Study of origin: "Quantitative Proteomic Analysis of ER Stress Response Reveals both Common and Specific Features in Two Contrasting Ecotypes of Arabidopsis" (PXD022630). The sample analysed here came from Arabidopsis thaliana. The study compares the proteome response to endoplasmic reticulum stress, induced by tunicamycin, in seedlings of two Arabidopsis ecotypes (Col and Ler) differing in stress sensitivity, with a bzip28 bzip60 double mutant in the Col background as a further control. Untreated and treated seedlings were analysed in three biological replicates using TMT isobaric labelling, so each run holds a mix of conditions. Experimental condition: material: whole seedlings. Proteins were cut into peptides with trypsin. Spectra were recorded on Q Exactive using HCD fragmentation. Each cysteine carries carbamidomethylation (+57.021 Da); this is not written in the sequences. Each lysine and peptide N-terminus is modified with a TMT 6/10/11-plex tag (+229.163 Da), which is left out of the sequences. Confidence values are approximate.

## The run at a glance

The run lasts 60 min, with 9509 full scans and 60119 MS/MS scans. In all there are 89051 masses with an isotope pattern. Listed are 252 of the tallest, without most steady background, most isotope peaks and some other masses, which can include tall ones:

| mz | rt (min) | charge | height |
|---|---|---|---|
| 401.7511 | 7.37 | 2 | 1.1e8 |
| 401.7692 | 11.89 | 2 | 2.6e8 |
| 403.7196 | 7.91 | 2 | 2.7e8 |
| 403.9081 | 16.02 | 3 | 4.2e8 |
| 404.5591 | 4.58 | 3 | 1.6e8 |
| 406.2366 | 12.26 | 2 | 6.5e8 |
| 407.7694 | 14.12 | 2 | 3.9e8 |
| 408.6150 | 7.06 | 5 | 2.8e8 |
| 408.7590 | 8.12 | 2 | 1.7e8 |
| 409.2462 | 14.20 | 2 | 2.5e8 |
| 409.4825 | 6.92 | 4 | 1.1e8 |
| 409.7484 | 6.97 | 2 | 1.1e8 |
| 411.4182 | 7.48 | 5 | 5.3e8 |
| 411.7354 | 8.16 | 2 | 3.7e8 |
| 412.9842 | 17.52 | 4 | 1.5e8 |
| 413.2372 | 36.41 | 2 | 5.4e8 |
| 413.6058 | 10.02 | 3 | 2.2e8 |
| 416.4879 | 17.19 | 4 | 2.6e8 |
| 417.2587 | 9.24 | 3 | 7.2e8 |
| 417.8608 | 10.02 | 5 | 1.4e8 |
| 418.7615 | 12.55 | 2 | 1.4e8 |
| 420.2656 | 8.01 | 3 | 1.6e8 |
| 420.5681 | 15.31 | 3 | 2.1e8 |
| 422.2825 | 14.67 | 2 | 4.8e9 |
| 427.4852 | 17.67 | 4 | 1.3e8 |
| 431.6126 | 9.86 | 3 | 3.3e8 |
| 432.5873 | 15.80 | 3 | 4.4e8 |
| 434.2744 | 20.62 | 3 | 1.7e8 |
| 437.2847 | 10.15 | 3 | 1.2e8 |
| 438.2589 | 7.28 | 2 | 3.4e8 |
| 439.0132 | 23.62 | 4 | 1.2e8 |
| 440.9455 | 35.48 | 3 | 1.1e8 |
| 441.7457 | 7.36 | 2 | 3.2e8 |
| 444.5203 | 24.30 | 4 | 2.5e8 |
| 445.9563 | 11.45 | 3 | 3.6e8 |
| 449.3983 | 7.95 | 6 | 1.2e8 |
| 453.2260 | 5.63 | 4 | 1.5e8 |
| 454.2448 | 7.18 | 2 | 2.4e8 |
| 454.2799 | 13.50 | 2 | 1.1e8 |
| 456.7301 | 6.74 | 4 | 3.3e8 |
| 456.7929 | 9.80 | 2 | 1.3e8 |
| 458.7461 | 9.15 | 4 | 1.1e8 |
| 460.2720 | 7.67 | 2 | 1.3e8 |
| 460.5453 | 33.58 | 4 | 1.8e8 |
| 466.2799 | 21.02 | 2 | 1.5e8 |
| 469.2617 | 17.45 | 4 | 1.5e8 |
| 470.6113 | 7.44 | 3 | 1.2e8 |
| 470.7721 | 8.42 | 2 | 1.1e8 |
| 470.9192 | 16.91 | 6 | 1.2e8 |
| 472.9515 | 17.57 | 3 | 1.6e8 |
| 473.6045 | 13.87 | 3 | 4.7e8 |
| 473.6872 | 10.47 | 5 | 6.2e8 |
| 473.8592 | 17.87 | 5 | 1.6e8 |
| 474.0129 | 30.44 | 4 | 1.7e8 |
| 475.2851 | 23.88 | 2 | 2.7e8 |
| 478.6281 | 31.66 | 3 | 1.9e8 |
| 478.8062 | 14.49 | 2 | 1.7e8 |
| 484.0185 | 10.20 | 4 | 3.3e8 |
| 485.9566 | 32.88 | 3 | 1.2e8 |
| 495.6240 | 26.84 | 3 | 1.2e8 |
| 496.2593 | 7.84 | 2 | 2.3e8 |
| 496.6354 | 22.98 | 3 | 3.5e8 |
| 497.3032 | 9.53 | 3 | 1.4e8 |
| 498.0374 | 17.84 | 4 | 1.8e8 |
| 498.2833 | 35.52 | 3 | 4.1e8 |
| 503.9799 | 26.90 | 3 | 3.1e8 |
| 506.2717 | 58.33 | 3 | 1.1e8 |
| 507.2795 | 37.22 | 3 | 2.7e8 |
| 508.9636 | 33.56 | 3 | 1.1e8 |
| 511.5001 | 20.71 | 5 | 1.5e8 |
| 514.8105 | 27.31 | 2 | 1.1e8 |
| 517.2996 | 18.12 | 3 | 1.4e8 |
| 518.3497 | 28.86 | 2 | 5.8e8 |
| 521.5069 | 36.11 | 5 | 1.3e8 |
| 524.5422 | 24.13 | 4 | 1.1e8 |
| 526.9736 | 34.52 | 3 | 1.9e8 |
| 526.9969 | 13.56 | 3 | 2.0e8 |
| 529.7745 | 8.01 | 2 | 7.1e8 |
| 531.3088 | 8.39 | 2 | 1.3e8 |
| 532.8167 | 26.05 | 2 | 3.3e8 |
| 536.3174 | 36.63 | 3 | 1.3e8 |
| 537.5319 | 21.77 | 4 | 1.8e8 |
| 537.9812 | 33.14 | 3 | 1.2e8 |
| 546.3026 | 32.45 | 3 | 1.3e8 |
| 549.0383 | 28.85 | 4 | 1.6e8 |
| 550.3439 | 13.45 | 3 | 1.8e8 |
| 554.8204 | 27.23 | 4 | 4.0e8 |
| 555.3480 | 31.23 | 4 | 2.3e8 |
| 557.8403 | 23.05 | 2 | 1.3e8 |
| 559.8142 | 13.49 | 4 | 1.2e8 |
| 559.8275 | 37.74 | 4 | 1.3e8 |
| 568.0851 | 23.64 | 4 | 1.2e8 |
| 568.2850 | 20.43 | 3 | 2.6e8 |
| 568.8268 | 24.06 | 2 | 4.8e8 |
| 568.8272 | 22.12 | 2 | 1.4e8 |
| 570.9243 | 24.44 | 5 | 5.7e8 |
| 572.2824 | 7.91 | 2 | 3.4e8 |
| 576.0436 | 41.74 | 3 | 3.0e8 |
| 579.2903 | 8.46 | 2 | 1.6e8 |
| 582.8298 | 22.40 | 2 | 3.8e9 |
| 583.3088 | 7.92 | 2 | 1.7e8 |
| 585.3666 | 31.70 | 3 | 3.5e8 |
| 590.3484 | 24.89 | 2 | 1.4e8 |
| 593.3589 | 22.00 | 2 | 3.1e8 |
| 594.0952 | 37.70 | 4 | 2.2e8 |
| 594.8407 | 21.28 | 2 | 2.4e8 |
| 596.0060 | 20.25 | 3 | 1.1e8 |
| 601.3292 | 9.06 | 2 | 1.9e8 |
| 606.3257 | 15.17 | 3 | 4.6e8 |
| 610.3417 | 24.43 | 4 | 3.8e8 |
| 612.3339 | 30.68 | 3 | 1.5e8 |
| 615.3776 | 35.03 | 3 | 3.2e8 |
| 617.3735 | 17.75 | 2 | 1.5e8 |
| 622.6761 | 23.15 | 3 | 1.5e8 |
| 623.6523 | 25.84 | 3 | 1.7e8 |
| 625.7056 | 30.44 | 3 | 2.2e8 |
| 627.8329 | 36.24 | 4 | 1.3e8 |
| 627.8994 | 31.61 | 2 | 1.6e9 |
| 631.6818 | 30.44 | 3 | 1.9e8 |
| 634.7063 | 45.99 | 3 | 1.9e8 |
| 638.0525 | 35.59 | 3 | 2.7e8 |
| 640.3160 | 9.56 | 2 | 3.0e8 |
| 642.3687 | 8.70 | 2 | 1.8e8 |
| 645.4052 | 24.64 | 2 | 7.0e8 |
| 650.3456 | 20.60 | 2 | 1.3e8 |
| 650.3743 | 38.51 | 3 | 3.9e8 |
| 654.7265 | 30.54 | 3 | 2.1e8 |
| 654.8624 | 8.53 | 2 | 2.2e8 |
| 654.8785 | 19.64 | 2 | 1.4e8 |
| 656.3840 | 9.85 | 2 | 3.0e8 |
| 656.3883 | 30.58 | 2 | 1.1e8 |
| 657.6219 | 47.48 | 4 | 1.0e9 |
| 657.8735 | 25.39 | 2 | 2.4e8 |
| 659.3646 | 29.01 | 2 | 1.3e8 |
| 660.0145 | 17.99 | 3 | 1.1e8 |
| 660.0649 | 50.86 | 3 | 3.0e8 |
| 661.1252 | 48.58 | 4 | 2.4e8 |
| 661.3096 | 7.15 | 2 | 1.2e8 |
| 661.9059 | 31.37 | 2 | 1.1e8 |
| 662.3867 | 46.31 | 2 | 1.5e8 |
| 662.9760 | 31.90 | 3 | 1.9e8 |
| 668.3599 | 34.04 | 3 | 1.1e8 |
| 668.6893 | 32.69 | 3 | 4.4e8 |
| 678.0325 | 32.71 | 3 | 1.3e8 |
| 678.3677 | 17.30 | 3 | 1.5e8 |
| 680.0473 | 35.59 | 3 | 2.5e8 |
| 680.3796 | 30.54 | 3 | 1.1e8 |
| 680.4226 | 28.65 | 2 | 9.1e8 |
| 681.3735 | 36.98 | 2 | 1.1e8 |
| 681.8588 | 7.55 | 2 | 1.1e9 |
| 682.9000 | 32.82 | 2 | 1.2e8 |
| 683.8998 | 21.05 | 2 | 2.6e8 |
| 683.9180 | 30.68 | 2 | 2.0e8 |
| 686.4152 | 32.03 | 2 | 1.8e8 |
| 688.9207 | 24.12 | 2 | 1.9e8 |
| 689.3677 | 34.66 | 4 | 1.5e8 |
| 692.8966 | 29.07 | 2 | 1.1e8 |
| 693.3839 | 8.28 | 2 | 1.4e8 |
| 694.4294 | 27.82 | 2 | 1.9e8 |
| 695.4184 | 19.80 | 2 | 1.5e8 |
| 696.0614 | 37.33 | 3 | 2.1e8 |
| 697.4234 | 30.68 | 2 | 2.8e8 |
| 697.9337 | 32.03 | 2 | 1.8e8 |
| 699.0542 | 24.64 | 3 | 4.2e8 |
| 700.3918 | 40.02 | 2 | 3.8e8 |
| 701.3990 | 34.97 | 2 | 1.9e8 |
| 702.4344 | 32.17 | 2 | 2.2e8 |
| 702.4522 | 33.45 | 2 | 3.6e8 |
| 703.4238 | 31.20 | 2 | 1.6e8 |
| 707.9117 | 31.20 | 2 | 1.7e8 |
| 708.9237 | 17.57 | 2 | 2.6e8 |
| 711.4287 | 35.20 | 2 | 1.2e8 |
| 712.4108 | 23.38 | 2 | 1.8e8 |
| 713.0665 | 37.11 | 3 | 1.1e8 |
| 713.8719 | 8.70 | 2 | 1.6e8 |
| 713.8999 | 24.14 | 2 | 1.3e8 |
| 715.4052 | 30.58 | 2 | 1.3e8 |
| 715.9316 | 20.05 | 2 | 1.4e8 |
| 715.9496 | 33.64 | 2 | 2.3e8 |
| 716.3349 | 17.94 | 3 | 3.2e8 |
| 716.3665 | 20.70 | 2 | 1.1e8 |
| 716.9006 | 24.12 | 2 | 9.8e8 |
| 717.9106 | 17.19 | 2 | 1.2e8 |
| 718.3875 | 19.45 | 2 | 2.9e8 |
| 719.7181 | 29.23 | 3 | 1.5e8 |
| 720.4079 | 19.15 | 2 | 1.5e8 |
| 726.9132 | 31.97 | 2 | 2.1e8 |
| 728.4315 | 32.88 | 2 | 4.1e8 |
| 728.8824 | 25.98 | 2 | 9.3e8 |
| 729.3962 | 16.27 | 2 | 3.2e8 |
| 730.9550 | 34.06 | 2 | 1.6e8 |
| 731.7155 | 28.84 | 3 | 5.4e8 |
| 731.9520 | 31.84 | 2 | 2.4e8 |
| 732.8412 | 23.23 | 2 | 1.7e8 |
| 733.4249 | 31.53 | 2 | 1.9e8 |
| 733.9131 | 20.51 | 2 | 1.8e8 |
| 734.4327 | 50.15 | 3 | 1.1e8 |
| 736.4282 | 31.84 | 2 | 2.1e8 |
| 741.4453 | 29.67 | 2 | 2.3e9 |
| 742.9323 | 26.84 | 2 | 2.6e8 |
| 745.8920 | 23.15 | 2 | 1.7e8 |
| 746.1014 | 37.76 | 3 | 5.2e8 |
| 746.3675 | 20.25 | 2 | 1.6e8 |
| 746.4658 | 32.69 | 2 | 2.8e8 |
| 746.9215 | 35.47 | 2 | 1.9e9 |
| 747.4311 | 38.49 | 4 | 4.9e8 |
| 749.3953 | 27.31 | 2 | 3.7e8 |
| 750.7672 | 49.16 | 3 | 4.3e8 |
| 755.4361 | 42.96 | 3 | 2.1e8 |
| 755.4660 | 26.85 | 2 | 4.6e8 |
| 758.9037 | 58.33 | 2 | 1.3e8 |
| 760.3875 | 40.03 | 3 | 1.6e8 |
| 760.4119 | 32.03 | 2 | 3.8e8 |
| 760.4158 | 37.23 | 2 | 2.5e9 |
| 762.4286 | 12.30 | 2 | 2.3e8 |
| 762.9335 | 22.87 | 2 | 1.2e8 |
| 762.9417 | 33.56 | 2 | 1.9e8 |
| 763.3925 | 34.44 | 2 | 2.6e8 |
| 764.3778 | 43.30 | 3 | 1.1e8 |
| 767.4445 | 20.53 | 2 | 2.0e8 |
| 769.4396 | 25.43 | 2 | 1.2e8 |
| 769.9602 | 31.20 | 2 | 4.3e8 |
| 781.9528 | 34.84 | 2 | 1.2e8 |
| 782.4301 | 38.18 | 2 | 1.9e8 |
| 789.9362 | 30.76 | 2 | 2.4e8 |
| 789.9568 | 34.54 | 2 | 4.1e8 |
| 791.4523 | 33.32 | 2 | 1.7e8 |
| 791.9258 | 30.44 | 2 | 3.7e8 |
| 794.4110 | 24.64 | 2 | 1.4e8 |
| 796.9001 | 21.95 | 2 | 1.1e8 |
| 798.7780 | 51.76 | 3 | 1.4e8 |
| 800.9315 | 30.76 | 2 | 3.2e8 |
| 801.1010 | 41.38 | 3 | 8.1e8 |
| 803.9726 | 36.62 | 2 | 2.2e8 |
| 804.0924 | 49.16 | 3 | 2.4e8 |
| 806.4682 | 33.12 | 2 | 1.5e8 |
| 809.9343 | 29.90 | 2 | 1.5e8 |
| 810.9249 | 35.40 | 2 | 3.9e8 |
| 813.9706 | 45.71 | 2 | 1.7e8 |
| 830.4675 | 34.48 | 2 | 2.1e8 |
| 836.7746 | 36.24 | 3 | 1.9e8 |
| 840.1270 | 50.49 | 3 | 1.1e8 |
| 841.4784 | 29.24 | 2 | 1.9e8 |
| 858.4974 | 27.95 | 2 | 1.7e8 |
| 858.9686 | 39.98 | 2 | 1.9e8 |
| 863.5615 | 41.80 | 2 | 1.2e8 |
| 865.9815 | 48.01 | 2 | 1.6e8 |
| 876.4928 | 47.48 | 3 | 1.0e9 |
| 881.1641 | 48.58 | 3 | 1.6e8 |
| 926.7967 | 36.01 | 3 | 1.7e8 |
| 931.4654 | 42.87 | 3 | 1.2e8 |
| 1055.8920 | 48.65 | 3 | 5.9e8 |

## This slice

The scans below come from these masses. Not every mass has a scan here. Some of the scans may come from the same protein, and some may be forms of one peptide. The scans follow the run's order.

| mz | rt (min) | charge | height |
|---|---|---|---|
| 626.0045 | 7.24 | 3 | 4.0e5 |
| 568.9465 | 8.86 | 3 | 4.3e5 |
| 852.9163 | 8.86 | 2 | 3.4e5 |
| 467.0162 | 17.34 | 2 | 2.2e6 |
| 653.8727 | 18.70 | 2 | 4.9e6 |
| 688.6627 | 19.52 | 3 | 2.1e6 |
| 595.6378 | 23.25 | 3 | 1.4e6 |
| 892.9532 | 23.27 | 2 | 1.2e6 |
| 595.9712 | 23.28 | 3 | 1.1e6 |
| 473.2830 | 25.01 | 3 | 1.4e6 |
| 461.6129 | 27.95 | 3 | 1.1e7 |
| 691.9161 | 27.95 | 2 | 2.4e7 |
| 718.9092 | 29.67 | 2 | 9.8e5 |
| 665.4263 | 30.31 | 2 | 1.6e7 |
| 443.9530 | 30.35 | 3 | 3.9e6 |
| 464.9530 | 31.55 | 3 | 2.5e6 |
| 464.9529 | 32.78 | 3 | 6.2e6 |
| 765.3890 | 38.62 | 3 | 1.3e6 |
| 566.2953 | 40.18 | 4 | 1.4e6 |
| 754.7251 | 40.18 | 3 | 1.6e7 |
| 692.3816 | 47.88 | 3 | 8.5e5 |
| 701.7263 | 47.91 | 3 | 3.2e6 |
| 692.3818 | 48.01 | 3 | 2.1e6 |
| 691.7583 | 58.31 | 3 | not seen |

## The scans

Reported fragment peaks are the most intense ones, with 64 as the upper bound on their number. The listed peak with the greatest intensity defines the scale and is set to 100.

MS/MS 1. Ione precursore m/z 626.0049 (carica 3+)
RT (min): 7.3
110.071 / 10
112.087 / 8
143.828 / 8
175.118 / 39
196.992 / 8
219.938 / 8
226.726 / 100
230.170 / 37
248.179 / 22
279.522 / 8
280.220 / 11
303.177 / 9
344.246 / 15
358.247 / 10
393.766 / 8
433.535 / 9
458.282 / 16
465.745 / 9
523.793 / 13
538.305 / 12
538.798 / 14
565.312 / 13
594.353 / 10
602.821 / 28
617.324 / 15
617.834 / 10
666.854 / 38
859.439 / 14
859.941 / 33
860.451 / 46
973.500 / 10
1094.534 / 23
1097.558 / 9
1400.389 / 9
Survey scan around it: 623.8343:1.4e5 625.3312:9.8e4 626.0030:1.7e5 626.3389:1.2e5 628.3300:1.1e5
Annotated peaks:
| m/z | ion |
|---|---|
| 175.118 | y1+ |
| 303.177 | y2+ |
| 358.247 | b2++ |
| 393.766 | b3++ |
| 458.282 | b4++ |
| 538.305 | b5++ |
| 602.821 | b6++ |
| 666.854 | b7++ |
| 112.087 | imm R-NH3 |
| 230.170 | cleaved tag |
| 538.798 | b5++ M+1 |
Likeliest peptide: KQAECEQLQQR
Confidence: high
Competing matches: none in contention

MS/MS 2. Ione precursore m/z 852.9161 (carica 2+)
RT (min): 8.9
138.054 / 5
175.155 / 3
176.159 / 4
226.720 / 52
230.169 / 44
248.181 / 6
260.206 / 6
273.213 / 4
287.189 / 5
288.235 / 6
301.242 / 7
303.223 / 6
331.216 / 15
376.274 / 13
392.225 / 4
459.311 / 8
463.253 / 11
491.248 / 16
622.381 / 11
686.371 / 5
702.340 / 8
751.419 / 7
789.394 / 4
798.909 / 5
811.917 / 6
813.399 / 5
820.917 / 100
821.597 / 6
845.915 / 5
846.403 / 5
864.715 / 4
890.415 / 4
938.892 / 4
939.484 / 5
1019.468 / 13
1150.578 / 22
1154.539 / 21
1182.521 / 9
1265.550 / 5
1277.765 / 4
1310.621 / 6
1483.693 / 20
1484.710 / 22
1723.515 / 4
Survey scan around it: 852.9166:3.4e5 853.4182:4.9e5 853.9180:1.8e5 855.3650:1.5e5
Annotated peaks:
| m/z | ion |
|---|---|
| 376.274 | y1+ |
| 686.371 | y3+ |
| 331.216 | b1+ |
| 491.248 | b2+ |
| 702.340 | b4+ |
| 890.415 | b6+ |
| 1019.468 | b7+ |
| 1182.521 | b8+ |
| 459.311 | y2-CH4SO+ |
| 622.381 | y3-CH4SO+ |
| 751.419 | y4-CH4SO+ |
| 939.484 | y6-CH4SO+ |
| 1150.578 | y8-CH4SO+ |
| 1310.621 | y9-CH4SO+ |
| 1265.550 | b9-CH4SO+ |
| 303.223 | a1+ |
| 463.253 | a2+ |
| 1154.539 | a8+ |
| 820.917 | parent-CH4SO++ |
| 230.169 | cleaved tag |
Likeliest peptide: TCPNSTEYM[Oxidation]K
Confidence: high
Competing matches: none in contention

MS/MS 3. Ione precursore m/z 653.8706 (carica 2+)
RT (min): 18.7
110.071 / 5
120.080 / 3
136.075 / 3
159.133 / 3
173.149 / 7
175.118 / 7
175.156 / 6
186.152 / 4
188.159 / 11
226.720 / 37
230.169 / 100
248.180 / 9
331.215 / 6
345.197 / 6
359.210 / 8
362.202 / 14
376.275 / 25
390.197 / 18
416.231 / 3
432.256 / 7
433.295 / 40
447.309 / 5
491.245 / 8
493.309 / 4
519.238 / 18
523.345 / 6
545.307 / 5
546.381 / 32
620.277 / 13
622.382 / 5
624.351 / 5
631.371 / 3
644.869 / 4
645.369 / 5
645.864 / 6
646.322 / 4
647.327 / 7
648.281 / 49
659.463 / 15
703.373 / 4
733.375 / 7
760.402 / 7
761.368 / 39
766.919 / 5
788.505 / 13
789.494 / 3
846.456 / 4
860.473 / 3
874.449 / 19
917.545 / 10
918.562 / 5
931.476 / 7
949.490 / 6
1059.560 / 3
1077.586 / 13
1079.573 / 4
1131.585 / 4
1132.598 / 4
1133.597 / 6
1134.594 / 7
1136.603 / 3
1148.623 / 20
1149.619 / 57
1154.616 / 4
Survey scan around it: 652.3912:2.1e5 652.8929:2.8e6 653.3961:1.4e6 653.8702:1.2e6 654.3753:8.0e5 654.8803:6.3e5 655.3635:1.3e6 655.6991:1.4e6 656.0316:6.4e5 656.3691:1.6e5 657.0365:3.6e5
Annotated peaks:
| m/z | ion |
|---|---|
| 376.275 | y1+ |
| 433.295 | y2+ |
| 546.381 | y3+ |
| 659.463 | y4+ |
| 788.505 | y5+ |
| 917.545 | y6+ |
| 390.197 | b1+ |
| 519.238 | b2+ |
| 648.281 | b3+ |
| 761.368 | b4+ |
| 874.449 | b5+ |
| 931.476 | b6+ |
| 362.202 | a1+ |
| 491.245 | a2+ |
| 733.375 | a4+ |
| 846.456 | a5+ |
| 644.869 | parent-H2O++ |
| 645.369 | parent-NH3++ |
| 230.169 | cleaved tag |
| 645.864 | parent-NH3++ M+1 |
| 918.562 | y6+ M+1 |
Likeliest peptide: CEEILGK
Confidence: high
Competing matches: none in contention

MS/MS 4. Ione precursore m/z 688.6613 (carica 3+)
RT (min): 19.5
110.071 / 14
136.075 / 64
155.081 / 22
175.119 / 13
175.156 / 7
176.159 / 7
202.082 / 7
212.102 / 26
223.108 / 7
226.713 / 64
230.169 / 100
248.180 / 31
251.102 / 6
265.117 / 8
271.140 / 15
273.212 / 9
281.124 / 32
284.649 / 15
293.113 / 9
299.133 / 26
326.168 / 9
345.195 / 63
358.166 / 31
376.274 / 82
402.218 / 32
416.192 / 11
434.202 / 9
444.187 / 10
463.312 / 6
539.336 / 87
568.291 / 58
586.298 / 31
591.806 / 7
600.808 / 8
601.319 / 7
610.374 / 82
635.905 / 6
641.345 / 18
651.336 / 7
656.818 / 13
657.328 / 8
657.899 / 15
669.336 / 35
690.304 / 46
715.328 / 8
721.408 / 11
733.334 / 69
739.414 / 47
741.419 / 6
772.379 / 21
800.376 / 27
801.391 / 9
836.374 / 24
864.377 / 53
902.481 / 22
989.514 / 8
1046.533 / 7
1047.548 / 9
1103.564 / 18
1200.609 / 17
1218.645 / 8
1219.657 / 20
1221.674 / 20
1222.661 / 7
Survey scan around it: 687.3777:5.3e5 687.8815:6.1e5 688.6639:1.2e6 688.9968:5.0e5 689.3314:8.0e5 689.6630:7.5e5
Annotated peaks:
| m/z | ion |
|---|---|
| 376.274 | y1+ |
| 539.336 | y2+ |
| 610.374 | y3+ |
| 739.414 | y4+ |
| 902.481 | y5+ |
| 989.514 | y6+ |
| 1046.533 | y7+ |
| 1103.564 | y8+ |
| 1200.609 | y9+ |
| 600.808 | y9++ |
| 345.195 | b1+ |
| 402.218 | b2+ |
| 586.298 | b4+ |
| 733.334 | b5+ |
| 864.377 | b6+ |
| 721.408 | y4-H2O+ |
| 591.806 | y9-H2O++ |
| 657.328 | y10-H2O++ |
| 568.291 | b4-H2O+ |
| 669.336 | b5-CH4SO+ |
| 715.328 | b5-H2O+ |
| 800.376 | b6-CH4SO+ |
| 836.374 | a6+ |
| 155.081 | int. GP |
| 202.082 | int. GGS |
| 212.102 | int. PGG |
| 223.108 | int. SY-CO |
| 251.102 | int. SY |
| 265.117 | int. YE-CO |
| 293.113 | int. YE |
| 299.133 | int. PGGS |
| 136.075 | imm Y |
| 230.169 | cleaved tag |
| 601.319 | y9++ M+1 |
| 801.391 | b6-CH4SO+ M+1 |
| 1047.548 | y7+ M+1 |
Likeliest peptide: N[Deamidated]GPSM[Oxidation]MPGGSYEAYK
Confidence: high
Competing matches: none in contention

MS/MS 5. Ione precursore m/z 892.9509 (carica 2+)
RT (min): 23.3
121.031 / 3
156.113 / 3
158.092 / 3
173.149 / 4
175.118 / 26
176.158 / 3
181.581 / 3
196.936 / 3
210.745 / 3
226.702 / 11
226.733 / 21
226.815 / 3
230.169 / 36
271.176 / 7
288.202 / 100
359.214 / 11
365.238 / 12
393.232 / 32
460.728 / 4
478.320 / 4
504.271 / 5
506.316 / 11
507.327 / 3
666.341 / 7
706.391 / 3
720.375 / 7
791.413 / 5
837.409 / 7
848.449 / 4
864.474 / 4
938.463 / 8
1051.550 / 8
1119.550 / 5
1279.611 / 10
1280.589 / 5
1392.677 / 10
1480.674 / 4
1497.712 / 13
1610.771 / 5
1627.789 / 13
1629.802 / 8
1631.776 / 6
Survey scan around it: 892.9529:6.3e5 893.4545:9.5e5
Annotated peaks:
| m/z | ion |
|---|---|
| 175.118 | y1+ |
| 288.202 | y2+ |
| 504.271 | y4+ |
| 1119.550 | y10+ |
| 1279.611 | y11+ |
| 1392.677 | y12+ |
| 393.232 | b1+ |
| 506.316 | b2+ |
| 666.341 | b3+ |
| 837.409 | b5+ |
| 938.463 | b6+ |
| 1051.550 | b7+ |
| 1497.712 | b11+ |
| 1610.771 | b12+ |
| 158.092 | y1-NH3+ |
| 271.176 | y2-NH3+ |
| 1480.674 | b11-NH3+ |
| 365.238 | a1+ |
| 478.320 | a2+ |
| 230.169 | cleaved tag |
| 507.327 | b2+ M+1 |
Likeliest peptide: YICGNTLTETDIR
Confidence: high
Competing matches: none in contention

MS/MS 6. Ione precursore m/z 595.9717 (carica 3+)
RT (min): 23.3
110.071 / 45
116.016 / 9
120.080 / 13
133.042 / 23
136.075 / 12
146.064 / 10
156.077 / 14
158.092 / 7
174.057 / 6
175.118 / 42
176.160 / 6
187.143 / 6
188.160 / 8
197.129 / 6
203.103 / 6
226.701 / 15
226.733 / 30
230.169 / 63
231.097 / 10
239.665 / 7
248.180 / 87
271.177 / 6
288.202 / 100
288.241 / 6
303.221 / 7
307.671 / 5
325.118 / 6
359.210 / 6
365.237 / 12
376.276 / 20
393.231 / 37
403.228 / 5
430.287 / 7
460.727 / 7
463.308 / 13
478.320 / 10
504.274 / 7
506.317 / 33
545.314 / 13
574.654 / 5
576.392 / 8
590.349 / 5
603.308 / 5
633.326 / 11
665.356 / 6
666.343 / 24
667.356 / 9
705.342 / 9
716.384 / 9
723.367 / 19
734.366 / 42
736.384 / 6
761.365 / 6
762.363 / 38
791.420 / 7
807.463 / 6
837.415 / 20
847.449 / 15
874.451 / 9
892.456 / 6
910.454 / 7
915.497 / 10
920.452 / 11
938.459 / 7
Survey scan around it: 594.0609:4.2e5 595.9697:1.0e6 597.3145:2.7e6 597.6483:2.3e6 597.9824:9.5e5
Annotated peaks:
| m/z | ion |
|---|---|
| 175.118 | y1+ |
| 288.202 | y2+ |
| 403.228 | y3+ |
| 504.274 | y4+ |
| 633.326 | y5+ |
| 734.366 | y6+ |
| 847.449 | y7+ |
| 393.231 | b1+ |
| 506.317 | b2+ |
| 666.343 | b3+ |
| 723.367 | b4+ |
| 837.415 | b5+ |
| 938.459 | b6+ |
| 158.092 | y1-NH3+ |
| 271.177 | y2-NH3+ |
| 920.452 | b6-H2O+ |
| 365.237 | a1+ |
| 478.320 | a2+ |
| 910.454 | a6+ |
| 203.103 | int. TE-CO |
| 231.097 | int. TE |
| 133.042 | imm C(cam) |
| 136.075 | imm Y |
| 230.169 | cleaved tag |
| 667.356 | b3+ M+1 |
Likeliest peptide: YICGNTLTETDIR isolated at M+1
Confidence: high
Competing matches: none in contention

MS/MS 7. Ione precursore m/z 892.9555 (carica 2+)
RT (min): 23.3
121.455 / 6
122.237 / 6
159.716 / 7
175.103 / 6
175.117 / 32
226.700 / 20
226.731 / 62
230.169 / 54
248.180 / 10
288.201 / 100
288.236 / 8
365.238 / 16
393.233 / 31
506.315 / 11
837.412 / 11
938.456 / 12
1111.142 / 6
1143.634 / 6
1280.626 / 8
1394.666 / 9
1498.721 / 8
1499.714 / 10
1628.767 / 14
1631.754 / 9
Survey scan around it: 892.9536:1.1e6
Same precursor as scan 5 and at about the same time. Recurring here: scan 5's b1+, b2+, b5+, b6+, y1+ and y2+.
Annotated peaks:
| m/z | ion |
|---|---|
| 175.117 | y1+ |
| 288.201 | y2+ |
| 393.233 | b1+ |
| 506.315 | b2+ |
| 837.412 | b5+ |
| 938.456 | b6+ |
| 365.238 | a1+ |
| 230.169 | cleaved tag |
Likeliest peptide: YICGNTLTETDIR
Confidence: high
Competing matches: none in contention

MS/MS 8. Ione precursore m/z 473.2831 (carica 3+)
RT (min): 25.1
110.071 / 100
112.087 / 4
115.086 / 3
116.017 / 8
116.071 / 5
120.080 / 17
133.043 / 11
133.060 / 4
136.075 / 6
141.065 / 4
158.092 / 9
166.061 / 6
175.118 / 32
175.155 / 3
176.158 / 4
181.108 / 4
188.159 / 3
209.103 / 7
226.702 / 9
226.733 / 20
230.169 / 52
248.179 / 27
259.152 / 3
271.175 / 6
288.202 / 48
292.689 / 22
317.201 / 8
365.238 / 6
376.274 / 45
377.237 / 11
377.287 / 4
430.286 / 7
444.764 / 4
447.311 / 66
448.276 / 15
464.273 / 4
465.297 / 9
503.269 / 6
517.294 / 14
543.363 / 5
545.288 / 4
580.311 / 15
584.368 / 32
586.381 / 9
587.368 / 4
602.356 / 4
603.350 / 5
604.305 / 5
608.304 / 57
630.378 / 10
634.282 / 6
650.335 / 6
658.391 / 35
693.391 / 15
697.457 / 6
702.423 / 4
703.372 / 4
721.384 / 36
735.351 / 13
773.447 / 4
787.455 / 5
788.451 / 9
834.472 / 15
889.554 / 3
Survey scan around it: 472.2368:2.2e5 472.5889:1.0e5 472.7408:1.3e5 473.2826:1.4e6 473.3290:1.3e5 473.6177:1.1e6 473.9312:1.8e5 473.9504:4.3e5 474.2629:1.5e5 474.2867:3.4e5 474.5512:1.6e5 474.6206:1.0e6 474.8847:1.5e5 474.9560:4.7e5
Annotated peaks:
| m/z | ion |
|---|---|
| 376.274 | y1+ |
| 447.311 | y2+ |
| 584.368 | y3+ |
| 292.689 | y3++ |
| 697.457 | y4+ |
| 377.237 | b1+ |
| 448.276 | b2+ |
| 608.304 | b3+ |
| 721.384 | b4+ |
| 834.472 | b5+ |
| 430.286 | y2-NH3+ |
| 703.372 | b4-H2O+ |
| 580.311 | a3+ |
| 693.391 | a4+ |
| 181.108 | int. HA-CO |
| 209.103 | int. HA |
| 110.071 | imm H |
| 120.080 | imm F |
| 133.043 | imm C(cam) |
| 230.169 | cleaved tag |
Likeliest peptide: FACLIHAK
Confidence: high
Competing matches: none in contention

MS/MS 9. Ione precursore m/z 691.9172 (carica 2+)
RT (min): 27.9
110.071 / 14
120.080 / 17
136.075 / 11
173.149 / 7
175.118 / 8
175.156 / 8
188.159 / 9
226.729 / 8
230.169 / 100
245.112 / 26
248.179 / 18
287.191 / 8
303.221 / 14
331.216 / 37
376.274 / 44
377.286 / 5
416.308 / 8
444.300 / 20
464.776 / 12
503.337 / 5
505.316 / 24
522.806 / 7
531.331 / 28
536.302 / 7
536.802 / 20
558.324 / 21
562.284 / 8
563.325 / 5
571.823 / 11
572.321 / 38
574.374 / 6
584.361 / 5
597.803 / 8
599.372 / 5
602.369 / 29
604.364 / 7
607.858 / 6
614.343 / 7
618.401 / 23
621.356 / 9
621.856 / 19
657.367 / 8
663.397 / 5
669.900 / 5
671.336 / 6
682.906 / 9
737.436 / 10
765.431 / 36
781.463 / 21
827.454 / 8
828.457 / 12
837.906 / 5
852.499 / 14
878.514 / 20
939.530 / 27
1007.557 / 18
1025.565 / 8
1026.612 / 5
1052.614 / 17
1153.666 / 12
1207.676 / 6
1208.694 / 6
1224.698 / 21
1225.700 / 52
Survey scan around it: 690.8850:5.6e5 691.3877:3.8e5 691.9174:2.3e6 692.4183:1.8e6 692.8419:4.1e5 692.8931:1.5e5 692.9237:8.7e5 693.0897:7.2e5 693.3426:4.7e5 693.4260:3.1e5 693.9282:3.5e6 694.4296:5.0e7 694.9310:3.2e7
Annotated peaks:
| m/z | ion |
|---|---|
| 376.274 | y1+ |
| 505.316 | y2+ |
| 618.401 | y3+ |
| 781.463 | y4+ |
| 852.499 | y5+ |
| 939.530 | y6+ |
| 1052.614 | y7+ |
| 331.216 | b1+ |
| 444.300 | b2+ |
| 531.331 | b3+ |
| 602.369 | b4+ |
| 765.431 | b5+ |
| 878.514 | b6+ |
| 1007.557 | b7+ |
| 584.361 | b4-H2O+ |
| 303.221 | a1+ |
| 416.308 | a2+ |
| 503.337 | a3+ |
| 574.374 | a4+ |
| 737.436 | a5+ |
| 682.906 | parent-H2O++ |
| 136.075 | imm Y |
| 230.169 | cleaved tag |
Likeliest peptide: TLSAYLEK
Confidence: high
Competing matches: none in contention

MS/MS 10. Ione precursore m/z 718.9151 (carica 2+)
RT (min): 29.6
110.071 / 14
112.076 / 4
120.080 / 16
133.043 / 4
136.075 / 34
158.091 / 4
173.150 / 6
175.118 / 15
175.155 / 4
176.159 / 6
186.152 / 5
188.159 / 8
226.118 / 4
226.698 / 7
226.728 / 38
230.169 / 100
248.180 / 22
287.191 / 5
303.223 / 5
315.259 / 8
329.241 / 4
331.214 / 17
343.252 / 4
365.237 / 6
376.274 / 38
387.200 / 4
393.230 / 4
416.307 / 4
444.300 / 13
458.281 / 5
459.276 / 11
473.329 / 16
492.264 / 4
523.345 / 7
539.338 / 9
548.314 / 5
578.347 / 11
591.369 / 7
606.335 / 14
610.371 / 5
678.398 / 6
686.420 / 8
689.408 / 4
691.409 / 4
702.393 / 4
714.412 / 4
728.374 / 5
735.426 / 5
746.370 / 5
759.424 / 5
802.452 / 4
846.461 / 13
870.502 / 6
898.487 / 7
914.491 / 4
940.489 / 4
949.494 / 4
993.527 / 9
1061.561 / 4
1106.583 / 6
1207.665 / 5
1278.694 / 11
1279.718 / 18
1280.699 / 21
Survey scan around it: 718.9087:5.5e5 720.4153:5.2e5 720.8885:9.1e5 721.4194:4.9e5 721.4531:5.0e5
Annotated peaks:
| m/z | ion |
|---|---|
| 376.274 | y1+ |
| 539.338 | y2+ |
| 702.393 | y3+ |
| 759.424 | y4+ |
| 846.461 | y5+ |
| 993.527 | y6+ |
| 1106.583 | y7+ |
| 331.214 | b1+ |
| 444.300 | b2+ |
| 591.369 | b3+ |
| 678.398 | b4+ |
| 735.426 | b5+ |
| 898.487 | b6+ |
| 1061.561 | b7+ |
| 303.223 | a1+ |
| 416.307 | a2+ |
| 870.502 | a6+ |
| 120.080 | imm F |
| 136.075 | imm Y |
| 230.169 | cleaved tag |
Likeliest peptide: TLFSGYYK
Confidence: fairly high
Competing matches: none in contention

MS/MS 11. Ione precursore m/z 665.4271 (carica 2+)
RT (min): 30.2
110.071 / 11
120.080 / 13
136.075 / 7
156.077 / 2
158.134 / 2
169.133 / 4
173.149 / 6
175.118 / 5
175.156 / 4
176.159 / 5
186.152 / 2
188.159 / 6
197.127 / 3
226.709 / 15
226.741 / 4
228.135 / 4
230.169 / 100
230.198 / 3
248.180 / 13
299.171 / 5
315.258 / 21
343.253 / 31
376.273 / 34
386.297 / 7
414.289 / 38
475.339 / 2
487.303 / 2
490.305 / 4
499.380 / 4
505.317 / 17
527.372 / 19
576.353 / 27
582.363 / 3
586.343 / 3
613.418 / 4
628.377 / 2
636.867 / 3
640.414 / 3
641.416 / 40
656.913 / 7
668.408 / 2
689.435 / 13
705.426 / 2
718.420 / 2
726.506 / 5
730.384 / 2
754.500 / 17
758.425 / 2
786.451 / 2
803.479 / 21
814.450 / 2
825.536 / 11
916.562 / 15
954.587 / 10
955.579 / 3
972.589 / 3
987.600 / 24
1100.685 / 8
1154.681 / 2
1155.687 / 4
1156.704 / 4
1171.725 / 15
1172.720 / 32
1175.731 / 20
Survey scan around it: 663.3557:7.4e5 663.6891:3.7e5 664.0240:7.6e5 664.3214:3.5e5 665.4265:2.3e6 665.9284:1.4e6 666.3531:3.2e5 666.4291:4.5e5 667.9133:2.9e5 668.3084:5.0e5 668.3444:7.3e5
Annotated peaks:
| m/z | ion |
|---|---|
| 376.273 | y1+ |
| 505.317 | y2+ |
| 576.353 | y3+ |
| 689.435 | y4+ |
| 803.479 | y5+ |
| 916.562 | y6+ |
| 987.600 | y7+ |
| 343.253 | b1+ |
| 414.289 | b2+ |
| 527.372 | b3+ |
| 641.416 | b4+ |
| 754.500 | b5+ |
| 825.536 | b6+ |
| 487.303 | y2-H2O+ |
| 786.451 | y5-NH3+ |
| 315.258 | a1+ |
| 386.297 | a2+ |
| 499.380 | a3+ |
| 613.418 | a4+ |
| 726.506 | a5+ |
| 656.913 | parent-NH3++ |
| 228.135 | int. LN |
| 299.171 | int. ALN |
| 230.169 | cleaved tag |
Likeliest peptide: LALNIAEK
Confidence: high
Competing matches: none in contention

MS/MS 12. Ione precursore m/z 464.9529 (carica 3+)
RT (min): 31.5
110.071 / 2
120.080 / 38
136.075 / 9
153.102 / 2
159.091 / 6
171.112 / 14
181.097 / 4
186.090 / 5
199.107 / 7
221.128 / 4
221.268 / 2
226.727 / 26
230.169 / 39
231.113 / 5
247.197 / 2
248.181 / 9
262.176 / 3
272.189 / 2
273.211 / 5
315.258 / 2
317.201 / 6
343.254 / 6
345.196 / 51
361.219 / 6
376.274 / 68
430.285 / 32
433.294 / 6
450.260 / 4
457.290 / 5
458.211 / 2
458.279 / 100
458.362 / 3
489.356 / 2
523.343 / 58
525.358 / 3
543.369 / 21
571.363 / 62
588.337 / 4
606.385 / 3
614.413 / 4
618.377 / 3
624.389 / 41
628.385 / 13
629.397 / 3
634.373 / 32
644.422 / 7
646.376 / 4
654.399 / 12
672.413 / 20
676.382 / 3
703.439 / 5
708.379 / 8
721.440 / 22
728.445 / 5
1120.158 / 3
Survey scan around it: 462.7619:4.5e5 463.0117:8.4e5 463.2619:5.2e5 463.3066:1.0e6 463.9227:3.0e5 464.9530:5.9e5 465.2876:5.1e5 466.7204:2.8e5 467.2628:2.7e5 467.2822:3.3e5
Annotated peaks:
| m/z | ion |
|---|---|
| 376.274 | y1+ |
| 523.343 | y2+ |
| 262.176 | y2++ |
| 624.389 | y3+ |
| 721.440 | y4+ |
| 345.196 | b1+ |
| 458.279 | b2+ |
| 571.363 | b3+ |
| 672.413 | b4+ |
| 606.385 | y3-H2O+ |
| 703.439 | y4-H2O+ |
| 654.399 | b4-H2O+ |
| 317.201 | a1+ |
| 430.285 | a2+ |
| 543.369 | a3+ |
| 644.422 | a4+ |
| 171.112 | int. TP-CO |
| 181.097 | int. TP-H2O |
| 199.107 | int. TP |
| 120.080 | imm F |
| 230.169 | cleaved tag |
Likeliest peptide: DLLTPTFK
Confidence: medium
Competing matches: DLITPTFK (very low)
The sequence fits with Ile and with Leu.

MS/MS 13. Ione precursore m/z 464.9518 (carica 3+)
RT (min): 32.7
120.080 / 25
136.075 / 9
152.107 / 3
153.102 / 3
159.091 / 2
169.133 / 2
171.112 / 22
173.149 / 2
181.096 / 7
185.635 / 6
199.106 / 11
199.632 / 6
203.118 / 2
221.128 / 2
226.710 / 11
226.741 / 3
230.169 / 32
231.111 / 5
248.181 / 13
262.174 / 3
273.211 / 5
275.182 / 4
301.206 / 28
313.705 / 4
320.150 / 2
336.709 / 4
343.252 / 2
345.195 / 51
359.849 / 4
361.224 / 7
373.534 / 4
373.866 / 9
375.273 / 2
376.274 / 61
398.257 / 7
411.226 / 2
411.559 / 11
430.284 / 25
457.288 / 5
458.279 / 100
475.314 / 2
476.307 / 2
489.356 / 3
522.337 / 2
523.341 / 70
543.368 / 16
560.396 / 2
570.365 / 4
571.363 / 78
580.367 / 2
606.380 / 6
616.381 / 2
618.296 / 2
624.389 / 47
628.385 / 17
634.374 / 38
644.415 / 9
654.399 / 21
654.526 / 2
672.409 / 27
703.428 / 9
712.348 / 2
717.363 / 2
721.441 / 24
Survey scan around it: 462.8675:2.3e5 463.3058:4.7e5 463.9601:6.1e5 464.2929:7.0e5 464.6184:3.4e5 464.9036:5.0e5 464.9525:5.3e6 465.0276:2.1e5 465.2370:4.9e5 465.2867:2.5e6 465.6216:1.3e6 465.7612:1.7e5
Annotated peaks:
| m/z | ion |
|---|---|
| 376.274 | y1+ |
| 523.341 | y2+ |
| 262.174 | y2++ |
| 624.389 | y3+ |
| 721.441 | y4+ |
| 361.224 | y4++ |
| 345.195 | b1+ |
| 458.279 | b2+ |
| 571.363 | b3+ |
| 672.409 | b4+ |
| 606.380 | y3-H2O+ |
| 703.428 | y4-H2O+ |
| 654.399 | b4-H2O+ |
| 430.284 | a2+ |
| 543.368 | a3+ |
| 644.415 | a4+ |
| 171.112 | int. TP-CO |
| 181.096 | int. TP-H2O |
| 199.106 | int. TP |
| 120.080 | imm F |
| 230.169 | cleaved tag |
Likeliest peptide: DLLTPTFK
Confidence: medium
Competing matches: DLITPTFK (very low)
The sequence fits with Ile and with Leu.

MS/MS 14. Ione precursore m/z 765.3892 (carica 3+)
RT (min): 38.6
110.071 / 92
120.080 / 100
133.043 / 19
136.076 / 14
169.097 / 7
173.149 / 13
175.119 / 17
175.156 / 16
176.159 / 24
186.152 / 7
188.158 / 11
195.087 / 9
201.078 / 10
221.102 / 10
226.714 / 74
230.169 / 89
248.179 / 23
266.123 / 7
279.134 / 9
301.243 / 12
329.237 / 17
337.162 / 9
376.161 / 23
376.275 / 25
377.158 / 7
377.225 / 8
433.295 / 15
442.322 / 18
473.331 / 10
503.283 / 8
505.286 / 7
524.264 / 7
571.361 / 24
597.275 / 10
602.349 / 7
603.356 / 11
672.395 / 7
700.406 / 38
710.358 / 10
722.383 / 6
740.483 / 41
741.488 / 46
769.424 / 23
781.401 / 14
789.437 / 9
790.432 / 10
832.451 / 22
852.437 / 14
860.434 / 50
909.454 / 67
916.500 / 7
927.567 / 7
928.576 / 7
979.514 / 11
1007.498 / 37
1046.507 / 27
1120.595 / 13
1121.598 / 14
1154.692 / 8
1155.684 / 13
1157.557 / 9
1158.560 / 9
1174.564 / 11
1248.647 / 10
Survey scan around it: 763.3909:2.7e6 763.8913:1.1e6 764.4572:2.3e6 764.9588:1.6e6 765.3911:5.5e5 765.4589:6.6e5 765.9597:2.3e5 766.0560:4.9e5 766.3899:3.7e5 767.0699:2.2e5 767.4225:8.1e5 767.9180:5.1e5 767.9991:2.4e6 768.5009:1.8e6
Annotated peaks:
| m/z | ion |
|---|---|
| 175.119 | y1+ |
| 597.275 | y4+ |
| 710.358 | y5+ |
| 781.401 | y6+ |
| 852.437 | y7+ |
| 909.454 | y8+ |
| 1046.507 | y9+ |
| 1174.564 | y10+ |
| 329.237 | b1+ |
| 442.322 | b2+ |
| 571.361 | b3+ |
| 700.406 | b4+ |
| 860.434 | b5+ |
| 1007.498 | b6+ |
| 1120.595 | b7+ |
| 1248.647 | b8+ |
| 376.161 | y2-NH3+ |
| 1157.557 | y10-NH3+ |
| 301.243 | a1+ |
| 832.451 | a5+ |
| 979.514 | a6+ |
| 195.087 | int. HG |
| 266.123 | int. QH |
| 337.162 | int. HGAA |
| 110.071 | imm H |
| 120.080 | imm F |
| 133.043 | imm C(cam) |
| 230.169 | cleaved tag |
| 377.158 | y2-NH3+ M+1 |
| 1121.598 | b7+ M+1 |
| 1158.560 | y10-NH3+ M+1 |
Likeliest peptide: VIEECFIQHGAAIGFW[Dioxidation]R
Confidence: fairly high
Competing matches: none in contention

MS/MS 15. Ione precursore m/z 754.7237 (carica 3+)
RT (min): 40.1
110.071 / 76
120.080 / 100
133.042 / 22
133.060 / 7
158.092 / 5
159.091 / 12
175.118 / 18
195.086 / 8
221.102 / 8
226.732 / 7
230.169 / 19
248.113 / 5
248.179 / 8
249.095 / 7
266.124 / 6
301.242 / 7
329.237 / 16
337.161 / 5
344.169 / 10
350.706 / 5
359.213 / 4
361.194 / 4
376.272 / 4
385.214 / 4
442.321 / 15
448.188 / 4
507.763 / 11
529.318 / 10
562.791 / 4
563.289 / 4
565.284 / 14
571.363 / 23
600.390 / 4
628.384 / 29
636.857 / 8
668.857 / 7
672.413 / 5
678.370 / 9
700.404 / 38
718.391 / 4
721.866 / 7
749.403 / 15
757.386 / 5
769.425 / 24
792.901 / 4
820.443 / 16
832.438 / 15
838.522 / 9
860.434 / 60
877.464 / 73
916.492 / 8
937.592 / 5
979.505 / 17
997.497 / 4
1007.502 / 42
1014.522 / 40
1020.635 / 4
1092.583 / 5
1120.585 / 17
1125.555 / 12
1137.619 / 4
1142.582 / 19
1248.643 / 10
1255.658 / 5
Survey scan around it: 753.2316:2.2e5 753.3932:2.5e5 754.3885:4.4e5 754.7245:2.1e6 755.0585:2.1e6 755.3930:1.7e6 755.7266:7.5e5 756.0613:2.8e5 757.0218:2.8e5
Relative to scan 14, the neutral mass is about 32.00 Da lighter. Shared peaks include that scan's b2+, b3+, b4+, b5+, b6+, b7+, b8+ and y1+. Moved by the same mass: that scan's y4+ to 565.284, y5+ to 678.370, y6+ to 749.403, y7+ to 820.443, y8+ to 877.464.
Annotated peaks:
| m/z | ion |
|---|---|
| 175.118 | y1+ |
| 361.194 | y2+ |
| 565.284 | y4+ |
| 678.370 | y5+ |
| 749.403 | y6+ |
| 820.443 | y7+ |
| 877.464 | y8+ |
| 1014.522 | y9+ |
| 507.763 | y9++ |
| 1142.582 | y10+ |
| 1255.658 | y11+ |
| 329.237 | b1+ |
| 442.321 | b2+ |
| 571.363 | b3+ |
| 700.404 | b4+ |
| 860.434 | b5+ |
| 1007.502 | b6+ |
| 1120.585 | b7+ |
| 1248.643 | b8+ |
| 721.866 | b10++ |
| 757.386 | b11++ |
| 792.901 | b12++ |
| 158.092 | y1-NH3+ |
| 344.169 | y2-NH3+ |
| 997.497 | y9-NH3+ |
| 1125.555 | y10-NH3+ |
| 301.242 | a1+ |
| 672.413 | a4+ |
| 832.438 | a5+ |
| 979.505 | a6+ |
| 1092.583 | a7+ |
| 195.086 | int. HG |
| 266.124 | int. QH |
| 337.161 | int. HGAA |
| 110.071 | imm H |
| 120.080 | imm F |
| 133.042 | imm C(cam) |
| 159.091 | imm W |
| 230.169 | cleaved tag |
Likeliest peptide: VIEECFIQHGAAIGFWR
Confidence: high
Competing matches: none in contention

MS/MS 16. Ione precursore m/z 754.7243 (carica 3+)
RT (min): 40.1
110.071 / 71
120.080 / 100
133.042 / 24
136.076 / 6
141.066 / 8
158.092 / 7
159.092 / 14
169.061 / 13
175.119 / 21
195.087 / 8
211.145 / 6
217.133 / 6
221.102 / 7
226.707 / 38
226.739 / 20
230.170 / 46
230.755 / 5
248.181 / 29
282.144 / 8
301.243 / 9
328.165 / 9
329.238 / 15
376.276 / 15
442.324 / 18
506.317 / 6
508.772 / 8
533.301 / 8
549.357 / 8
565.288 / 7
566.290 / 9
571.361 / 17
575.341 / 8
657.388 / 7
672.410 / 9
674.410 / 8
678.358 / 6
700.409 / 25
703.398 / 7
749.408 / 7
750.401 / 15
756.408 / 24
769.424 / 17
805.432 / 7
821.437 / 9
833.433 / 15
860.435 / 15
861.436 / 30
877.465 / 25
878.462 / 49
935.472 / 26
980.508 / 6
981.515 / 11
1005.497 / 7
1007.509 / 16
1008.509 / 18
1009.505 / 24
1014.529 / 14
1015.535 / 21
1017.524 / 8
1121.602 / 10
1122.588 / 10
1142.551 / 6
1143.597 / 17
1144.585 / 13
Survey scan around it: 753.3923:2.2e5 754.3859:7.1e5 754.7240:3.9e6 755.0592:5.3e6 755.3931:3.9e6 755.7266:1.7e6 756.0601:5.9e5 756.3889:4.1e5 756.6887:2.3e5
Same precursor as scan 15 and at about the same time. Shared peaks include that scan's b5+, b6+, y1+, y4+, y5+, y6+, y8+ and y9+.
Annotated peaks:
| m/z | ion |
|---|---|
| 175.119 | y1+ |
| 565.288 | y4+ |
| 678.358 | y5+ |
| 749.408 | y6+ |
| 877.465 | y8+ |
| 1014.529 | y9+ |
| 329.238 | b1+ |
| 442.324 | b2+ |
| 571.361 | b3+ |
| 700.409 | b4+ |
| 860.435 | b5+ |
| 1007.509 | b6+ |
| 158.092 | y1-NH3+ |
| 301.243 | a1+ |
| 672.410 | a4+ |
| 110.071 | imm H |
| 120.080 | imm F |
| 133.042 | imm C(cam) |
| 159.092 | imm W |
| 230.170 | cleaved tag |
| 1008.509 | b6+ M+1 |
Likeliest peptide: VIEECFIQHGAAIGFWR
Confidence: high
Competing matches: none in contention

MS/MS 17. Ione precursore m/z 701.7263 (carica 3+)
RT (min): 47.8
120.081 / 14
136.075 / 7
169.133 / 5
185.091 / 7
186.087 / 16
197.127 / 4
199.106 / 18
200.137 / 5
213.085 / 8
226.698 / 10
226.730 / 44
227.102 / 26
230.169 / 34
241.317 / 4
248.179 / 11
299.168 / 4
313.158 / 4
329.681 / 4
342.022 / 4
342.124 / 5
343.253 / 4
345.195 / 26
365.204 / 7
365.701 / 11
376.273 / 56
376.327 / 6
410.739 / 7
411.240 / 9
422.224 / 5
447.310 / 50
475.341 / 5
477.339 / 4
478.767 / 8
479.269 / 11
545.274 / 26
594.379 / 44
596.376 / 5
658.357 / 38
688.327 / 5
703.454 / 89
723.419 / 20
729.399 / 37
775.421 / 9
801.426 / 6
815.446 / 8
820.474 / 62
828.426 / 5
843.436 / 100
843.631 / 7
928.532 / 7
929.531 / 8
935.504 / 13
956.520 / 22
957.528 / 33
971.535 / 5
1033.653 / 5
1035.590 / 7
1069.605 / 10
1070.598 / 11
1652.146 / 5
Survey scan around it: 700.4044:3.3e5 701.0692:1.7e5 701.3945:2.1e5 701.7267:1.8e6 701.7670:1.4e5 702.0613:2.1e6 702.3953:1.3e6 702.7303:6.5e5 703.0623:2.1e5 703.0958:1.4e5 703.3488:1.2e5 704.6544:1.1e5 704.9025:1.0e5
Annotated peaks:
| m/z | ion |
|---|---|
| 376.273 | y1+ |
| 447.310 | y2+ |
| 594.379 | y3+ |
| 723.419 | y4+ |
| 820.474 | y5+ |
| 410.739 | y5++ |
| 935.504 | y6+ |
| 345.195 | b1+ |
| 545.274 | b3+ |
| 658.357 | b4+ |
| 729.399 | b5+ |
| 843.436 | b6+ |
| 956.520 | b7+ |
| 1069.605 | b8+ |
| 815.446 | a6+ |
| 928.532 | a7+ |
| 185.091 | int. DP-CO |
| 186.087 | int. AN |
| 199.106 | int. PE-CO |
| 213.085 | int. DP |
| 227.102 | int. PE |
| 299.168 | int. LAN |
| 342.124 | int. DPE |
| 120.081 | imm F |
| 230.169 | cleaved tag |
| 929.531 | a7+ M+1 |
| 1070.598 | b8+ M+1 |
Likeliest peptide: N[Deamidated]AELANLLVDPEFAK
Confidence: high
Competing matches: none in contention

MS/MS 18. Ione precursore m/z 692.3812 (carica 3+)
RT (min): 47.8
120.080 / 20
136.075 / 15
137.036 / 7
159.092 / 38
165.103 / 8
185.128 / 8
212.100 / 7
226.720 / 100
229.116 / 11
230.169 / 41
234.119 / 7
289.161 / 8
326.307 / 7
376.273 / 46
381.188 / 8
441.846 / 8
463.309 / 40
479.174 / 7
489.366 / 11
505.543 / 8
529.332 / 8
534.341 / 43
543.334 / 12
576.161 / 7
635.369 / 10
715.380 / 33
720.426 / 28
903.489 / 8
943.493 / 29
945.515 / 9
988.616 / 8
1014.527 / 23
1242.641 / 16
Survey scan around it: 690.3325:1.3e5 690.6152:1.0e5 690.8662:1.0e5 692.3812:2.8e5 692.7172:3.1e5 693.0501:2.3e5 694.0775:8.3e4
Annotated peaks:
| m/z | ion |
|---|---|
| 376.273 | y1+ |
| 463.309 | y2+ |
| 534.341 | y3+ |
| 720.426 | y4+ |
| 543.334 | b3+ |
| 715.380 | b5+ |
| 943.493 | b7+ |
| 1014.527 | b8+ |
| 1242.641 | b10+ |
| 185.128 | int. AI |
| 229.116 | int. DL |
| 159.092 | imm W |
| 230.169 | cleaved tag |
Likeliest peptide: ALEGDLDAIDLWASK
Confidence: high
Competing matches: none in contention

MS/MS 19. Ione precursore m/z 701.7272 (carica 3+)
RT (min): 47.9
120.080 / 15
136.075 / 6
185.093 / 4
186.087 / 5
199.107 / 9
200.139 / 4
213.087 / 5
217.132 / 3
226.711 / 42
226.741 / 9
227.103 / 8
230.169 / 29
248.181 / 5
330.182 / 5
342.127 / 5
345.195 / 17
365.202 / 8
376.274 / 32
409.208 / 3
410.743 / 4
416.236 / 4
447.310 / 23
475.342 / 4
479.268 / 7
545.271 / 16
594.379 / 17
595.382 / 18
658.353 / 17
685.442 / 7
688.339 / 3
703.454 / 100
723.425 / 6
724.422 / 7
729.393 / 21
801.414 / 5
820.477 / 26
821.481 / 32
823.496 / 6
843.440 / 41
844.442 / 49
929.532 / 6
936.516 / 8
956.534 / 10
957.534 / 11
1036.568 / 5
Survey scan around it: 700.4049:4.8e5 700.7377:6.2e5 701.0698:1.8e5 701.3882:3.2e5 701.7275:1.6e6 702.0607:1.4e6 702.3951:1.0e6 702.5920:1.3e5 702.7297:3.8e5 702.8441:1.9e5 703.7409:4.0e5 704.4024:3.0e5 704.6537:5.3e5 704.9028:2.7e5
The same precursor as scan 17 and at about the same time. Recurring here: that scan's b6+, b7+, y1+, y2+, y3+, y4+, y5+ and y5++.
Annotated peaks:
| m/z | ion |
|---|---|
| 376.274 | y1+ |
| 447.310 | y2+ |
| 594.379 | y3+ |
| 723.425 | y4+ |
| 820.477 | y5+ |
| 410.743 | y5++ |
| 345.195 | b1+ |
| 416.236 | b2+ |
| 545.271 | b3+ |
| 658.353 | b4+ |
| 729.393 | b5+ |
| 843.440 | b6+ |
| 956.534 | b7+ |
| 342.127 | int. DPE |
| 120.080 | imm F |
| 230.169 | cleaved tag |
| 957.534 | b7+ M+1 |
Likeliest peptide: N[Deamidated]AELANLLVDPEFAK
Confidence: high
Competing matches: none in contention

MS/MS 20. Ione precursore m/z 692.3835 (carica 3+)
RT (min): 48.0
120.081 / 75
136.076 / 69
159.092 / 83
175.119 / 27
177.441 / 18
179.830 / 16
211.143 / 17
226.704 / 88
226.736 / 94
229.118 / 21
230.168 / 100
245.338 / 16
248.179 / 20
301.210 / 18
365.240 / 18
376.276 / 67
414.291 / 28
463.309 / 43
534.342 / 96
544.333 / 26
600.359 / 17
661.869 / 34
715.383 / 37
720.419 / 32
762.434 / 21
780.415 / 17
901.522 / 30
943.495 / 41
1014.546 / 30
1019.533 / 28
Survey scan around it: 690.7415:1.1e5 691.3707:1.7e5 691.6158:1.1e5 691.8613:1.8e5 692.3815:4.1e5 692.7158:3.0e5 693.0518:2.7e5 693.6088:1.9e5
Same precursor as scan 18 and at about the same time. Shared peaks include scan 18's b5+, b7+, b8+, y1+, y2+, y3+ and y4+.
Annotated peaks:
| m/z | ion |
|---|---|
| 376.276 | y1+ |
| 463.309 | y2+ |
| 534.342 | y3+ |
| 720.419 | y4+ |
| 301.210 | b1+ |
| 414.291 | b2+ |
| 600.359 | b4+ |
| 715.383 | b5+ |
| 943.495 | b7+ |
| 1014.546 | b8+ |
| 229.118 | int. DL |
| 159.092 | imm W |
| 230.168 | cleaved tag |
Likeliest peptide: ALEGDLDAIDLWASK
Confidence: high
Competing matches: none in contention

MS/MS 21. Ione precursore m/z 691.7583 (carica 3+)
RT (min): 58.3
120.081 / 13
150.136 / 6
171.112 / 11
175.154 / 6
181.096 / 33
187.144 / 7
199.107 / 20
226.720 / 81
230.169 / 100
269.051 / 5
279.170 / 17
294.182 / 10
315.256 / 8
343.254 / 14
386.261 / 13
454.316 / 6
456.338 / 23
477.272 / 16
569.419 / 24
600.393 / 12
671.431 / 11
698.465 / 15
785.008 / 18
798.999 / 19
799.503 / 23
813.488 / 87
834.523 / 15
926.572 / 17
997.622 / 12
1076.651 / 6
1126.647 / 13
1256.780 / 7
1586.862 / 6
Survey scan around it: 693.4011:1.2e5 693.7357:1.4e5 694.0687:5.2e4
Annotated peaks:
| m/z | ion |
|---|---|
| 279.170 | y2+ |
| 477.272 | y4+ |
| 834.523 | y5+ |
| 1076.651 | y7+ |
| 343.254 | b1+ |
| 456.338 | b2+ |
| 569.419 | b3+ |
| 698.465 | b4+ |
| 813.488 | b5+ |
| 926.572 | b6+ |
| 997.622 | b7+ |
| 1126.647 | b8+ |
| 798.999 | b10++ |
| 315.256 | a1+ |
| 171.112 | int. PT-CO |
| 181.096 | int. PT-H2O |
| 199.107 | int. PT |
| 600.393 | int. ELK |
| 671.431 | int. AELK |
| 120.081 | imm F |
| 230.169 | cleaved tag |
| 799.503 | b10++ M+1 |
Likeliest peptide: LLIEDLAELKPTIF
Confidence: high
Competing matches: none in contention

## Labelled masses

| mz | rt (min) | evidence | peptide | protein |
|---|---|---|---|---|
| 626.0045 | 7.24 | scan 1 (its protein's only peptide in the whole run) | KQAECEQLQQR | GBF1 (rests on one peptide) |
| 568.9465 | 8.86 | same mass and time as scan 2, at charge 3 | TCPNSTEYM[Oxidation]K | LACS4 |
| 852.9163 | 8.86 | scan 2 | TCPNSTEYM[Oxidation]K | LACS4 |
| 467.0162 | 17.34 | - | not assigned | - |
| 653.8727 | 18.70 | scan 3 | CEEILGK | hypothetical protein (A0A7G2EZL9) |
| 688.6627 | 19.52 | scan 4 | N[Deamidated]GPSM[Oxidation]MPGGSYEAYK | PGD2 |
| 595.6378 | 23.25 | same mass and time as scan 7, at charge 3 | YICGNTLTETDIR | hypothetical protein (A0A7G2EZL9) |
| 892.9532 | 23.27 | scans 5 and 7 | YICGNTLTETDIR | hypothetical protein (A0A7G2EZL9) |
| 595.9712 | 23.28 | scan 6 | YICGNTLTETDIR isolated at M+1 | hypothetical protein (A0A7G2EZL9) |
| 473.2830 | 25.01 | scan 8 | FACLIHAK | JMJ14 |
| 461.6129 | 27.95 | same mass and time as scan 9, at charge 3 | TLSAYLEK | PGD2 |
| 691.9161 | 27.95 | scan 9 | TLSAYLEK | PGD2 |
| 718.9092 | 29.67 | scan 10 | TLFSGYYK | LACS4 (or a close relative) |
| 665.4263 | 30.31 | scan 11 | LALNIAEK | PGD2 (or a close relative) |
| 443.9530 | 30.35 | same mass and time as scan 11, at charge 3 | LALNIAEK | PGD2 (or a close relative) |
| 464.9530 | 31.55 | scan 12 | DLLTPTFK (I or L uncertain) | LACS4 (or a close relative) |
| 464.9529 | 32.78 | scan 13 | DLLTPTFK (I or L uncertain) | LACS4 (or a close relative) |
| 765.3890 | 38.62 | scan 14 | VIEECFIQHGAAIGFW[Dioxidation]R | LACS4 |
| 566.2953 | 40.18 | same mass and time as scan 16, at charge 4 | VIEECFIQHGAAIGFWR | LACS4 |
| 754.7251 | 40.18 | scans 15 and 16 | VIEECFIQHGAAIGFWR | LACS4 |
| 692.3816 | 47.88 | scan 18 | ALEGDLDAIDLWASK | JMJ14 |
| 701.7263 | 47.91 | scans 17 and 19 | N[Deamidated]AELANLLVDPEFAK | PGD2 |
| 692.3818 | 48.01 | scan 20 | ALEGDLDAIDLWASK | JMJ14 |
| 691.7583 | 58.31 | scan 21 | LLIEDLAELKPTIF | LACS4 |

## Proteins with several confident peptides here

- Scans 2, 10, 12, 13, 14, 15, 16 and 21: 5 peptides of Long chain acyl-CoA synthetase 4 (LACS4, Q9T0A0). These scans cover residues 168-177, 285-301, 306-319, 477-484 and 630-637 of its 666 residues. 2 of the peptides could also come from a close relative.
- Scans 3, 5, 6 and 7: 2 peptides of hypothetical protein (AT9943_LOCUS16128, A0A7G2EZL9). These scans cover residues 1590-1596 and 1599-1611 of its 1761 residues.
- Scans 4, 9, 11, 17 and 19: 4 peptides of 6-phosphogluconate dehydrogenase, decarboxylating 2 (PGD2, Q9FWA3). These scans cover residues 20-27, 91-98, 141-155 and 392-406 of its 486 residues. 1 of the peptides could also come from a close relative.
- Scans 8, 18 and 20: 2 peptides of Lysine-specific demethylase JMJ14 (JMJ14, Q8GUI6). These scans cover residues 540-547 and 574-588 of its 954 residues.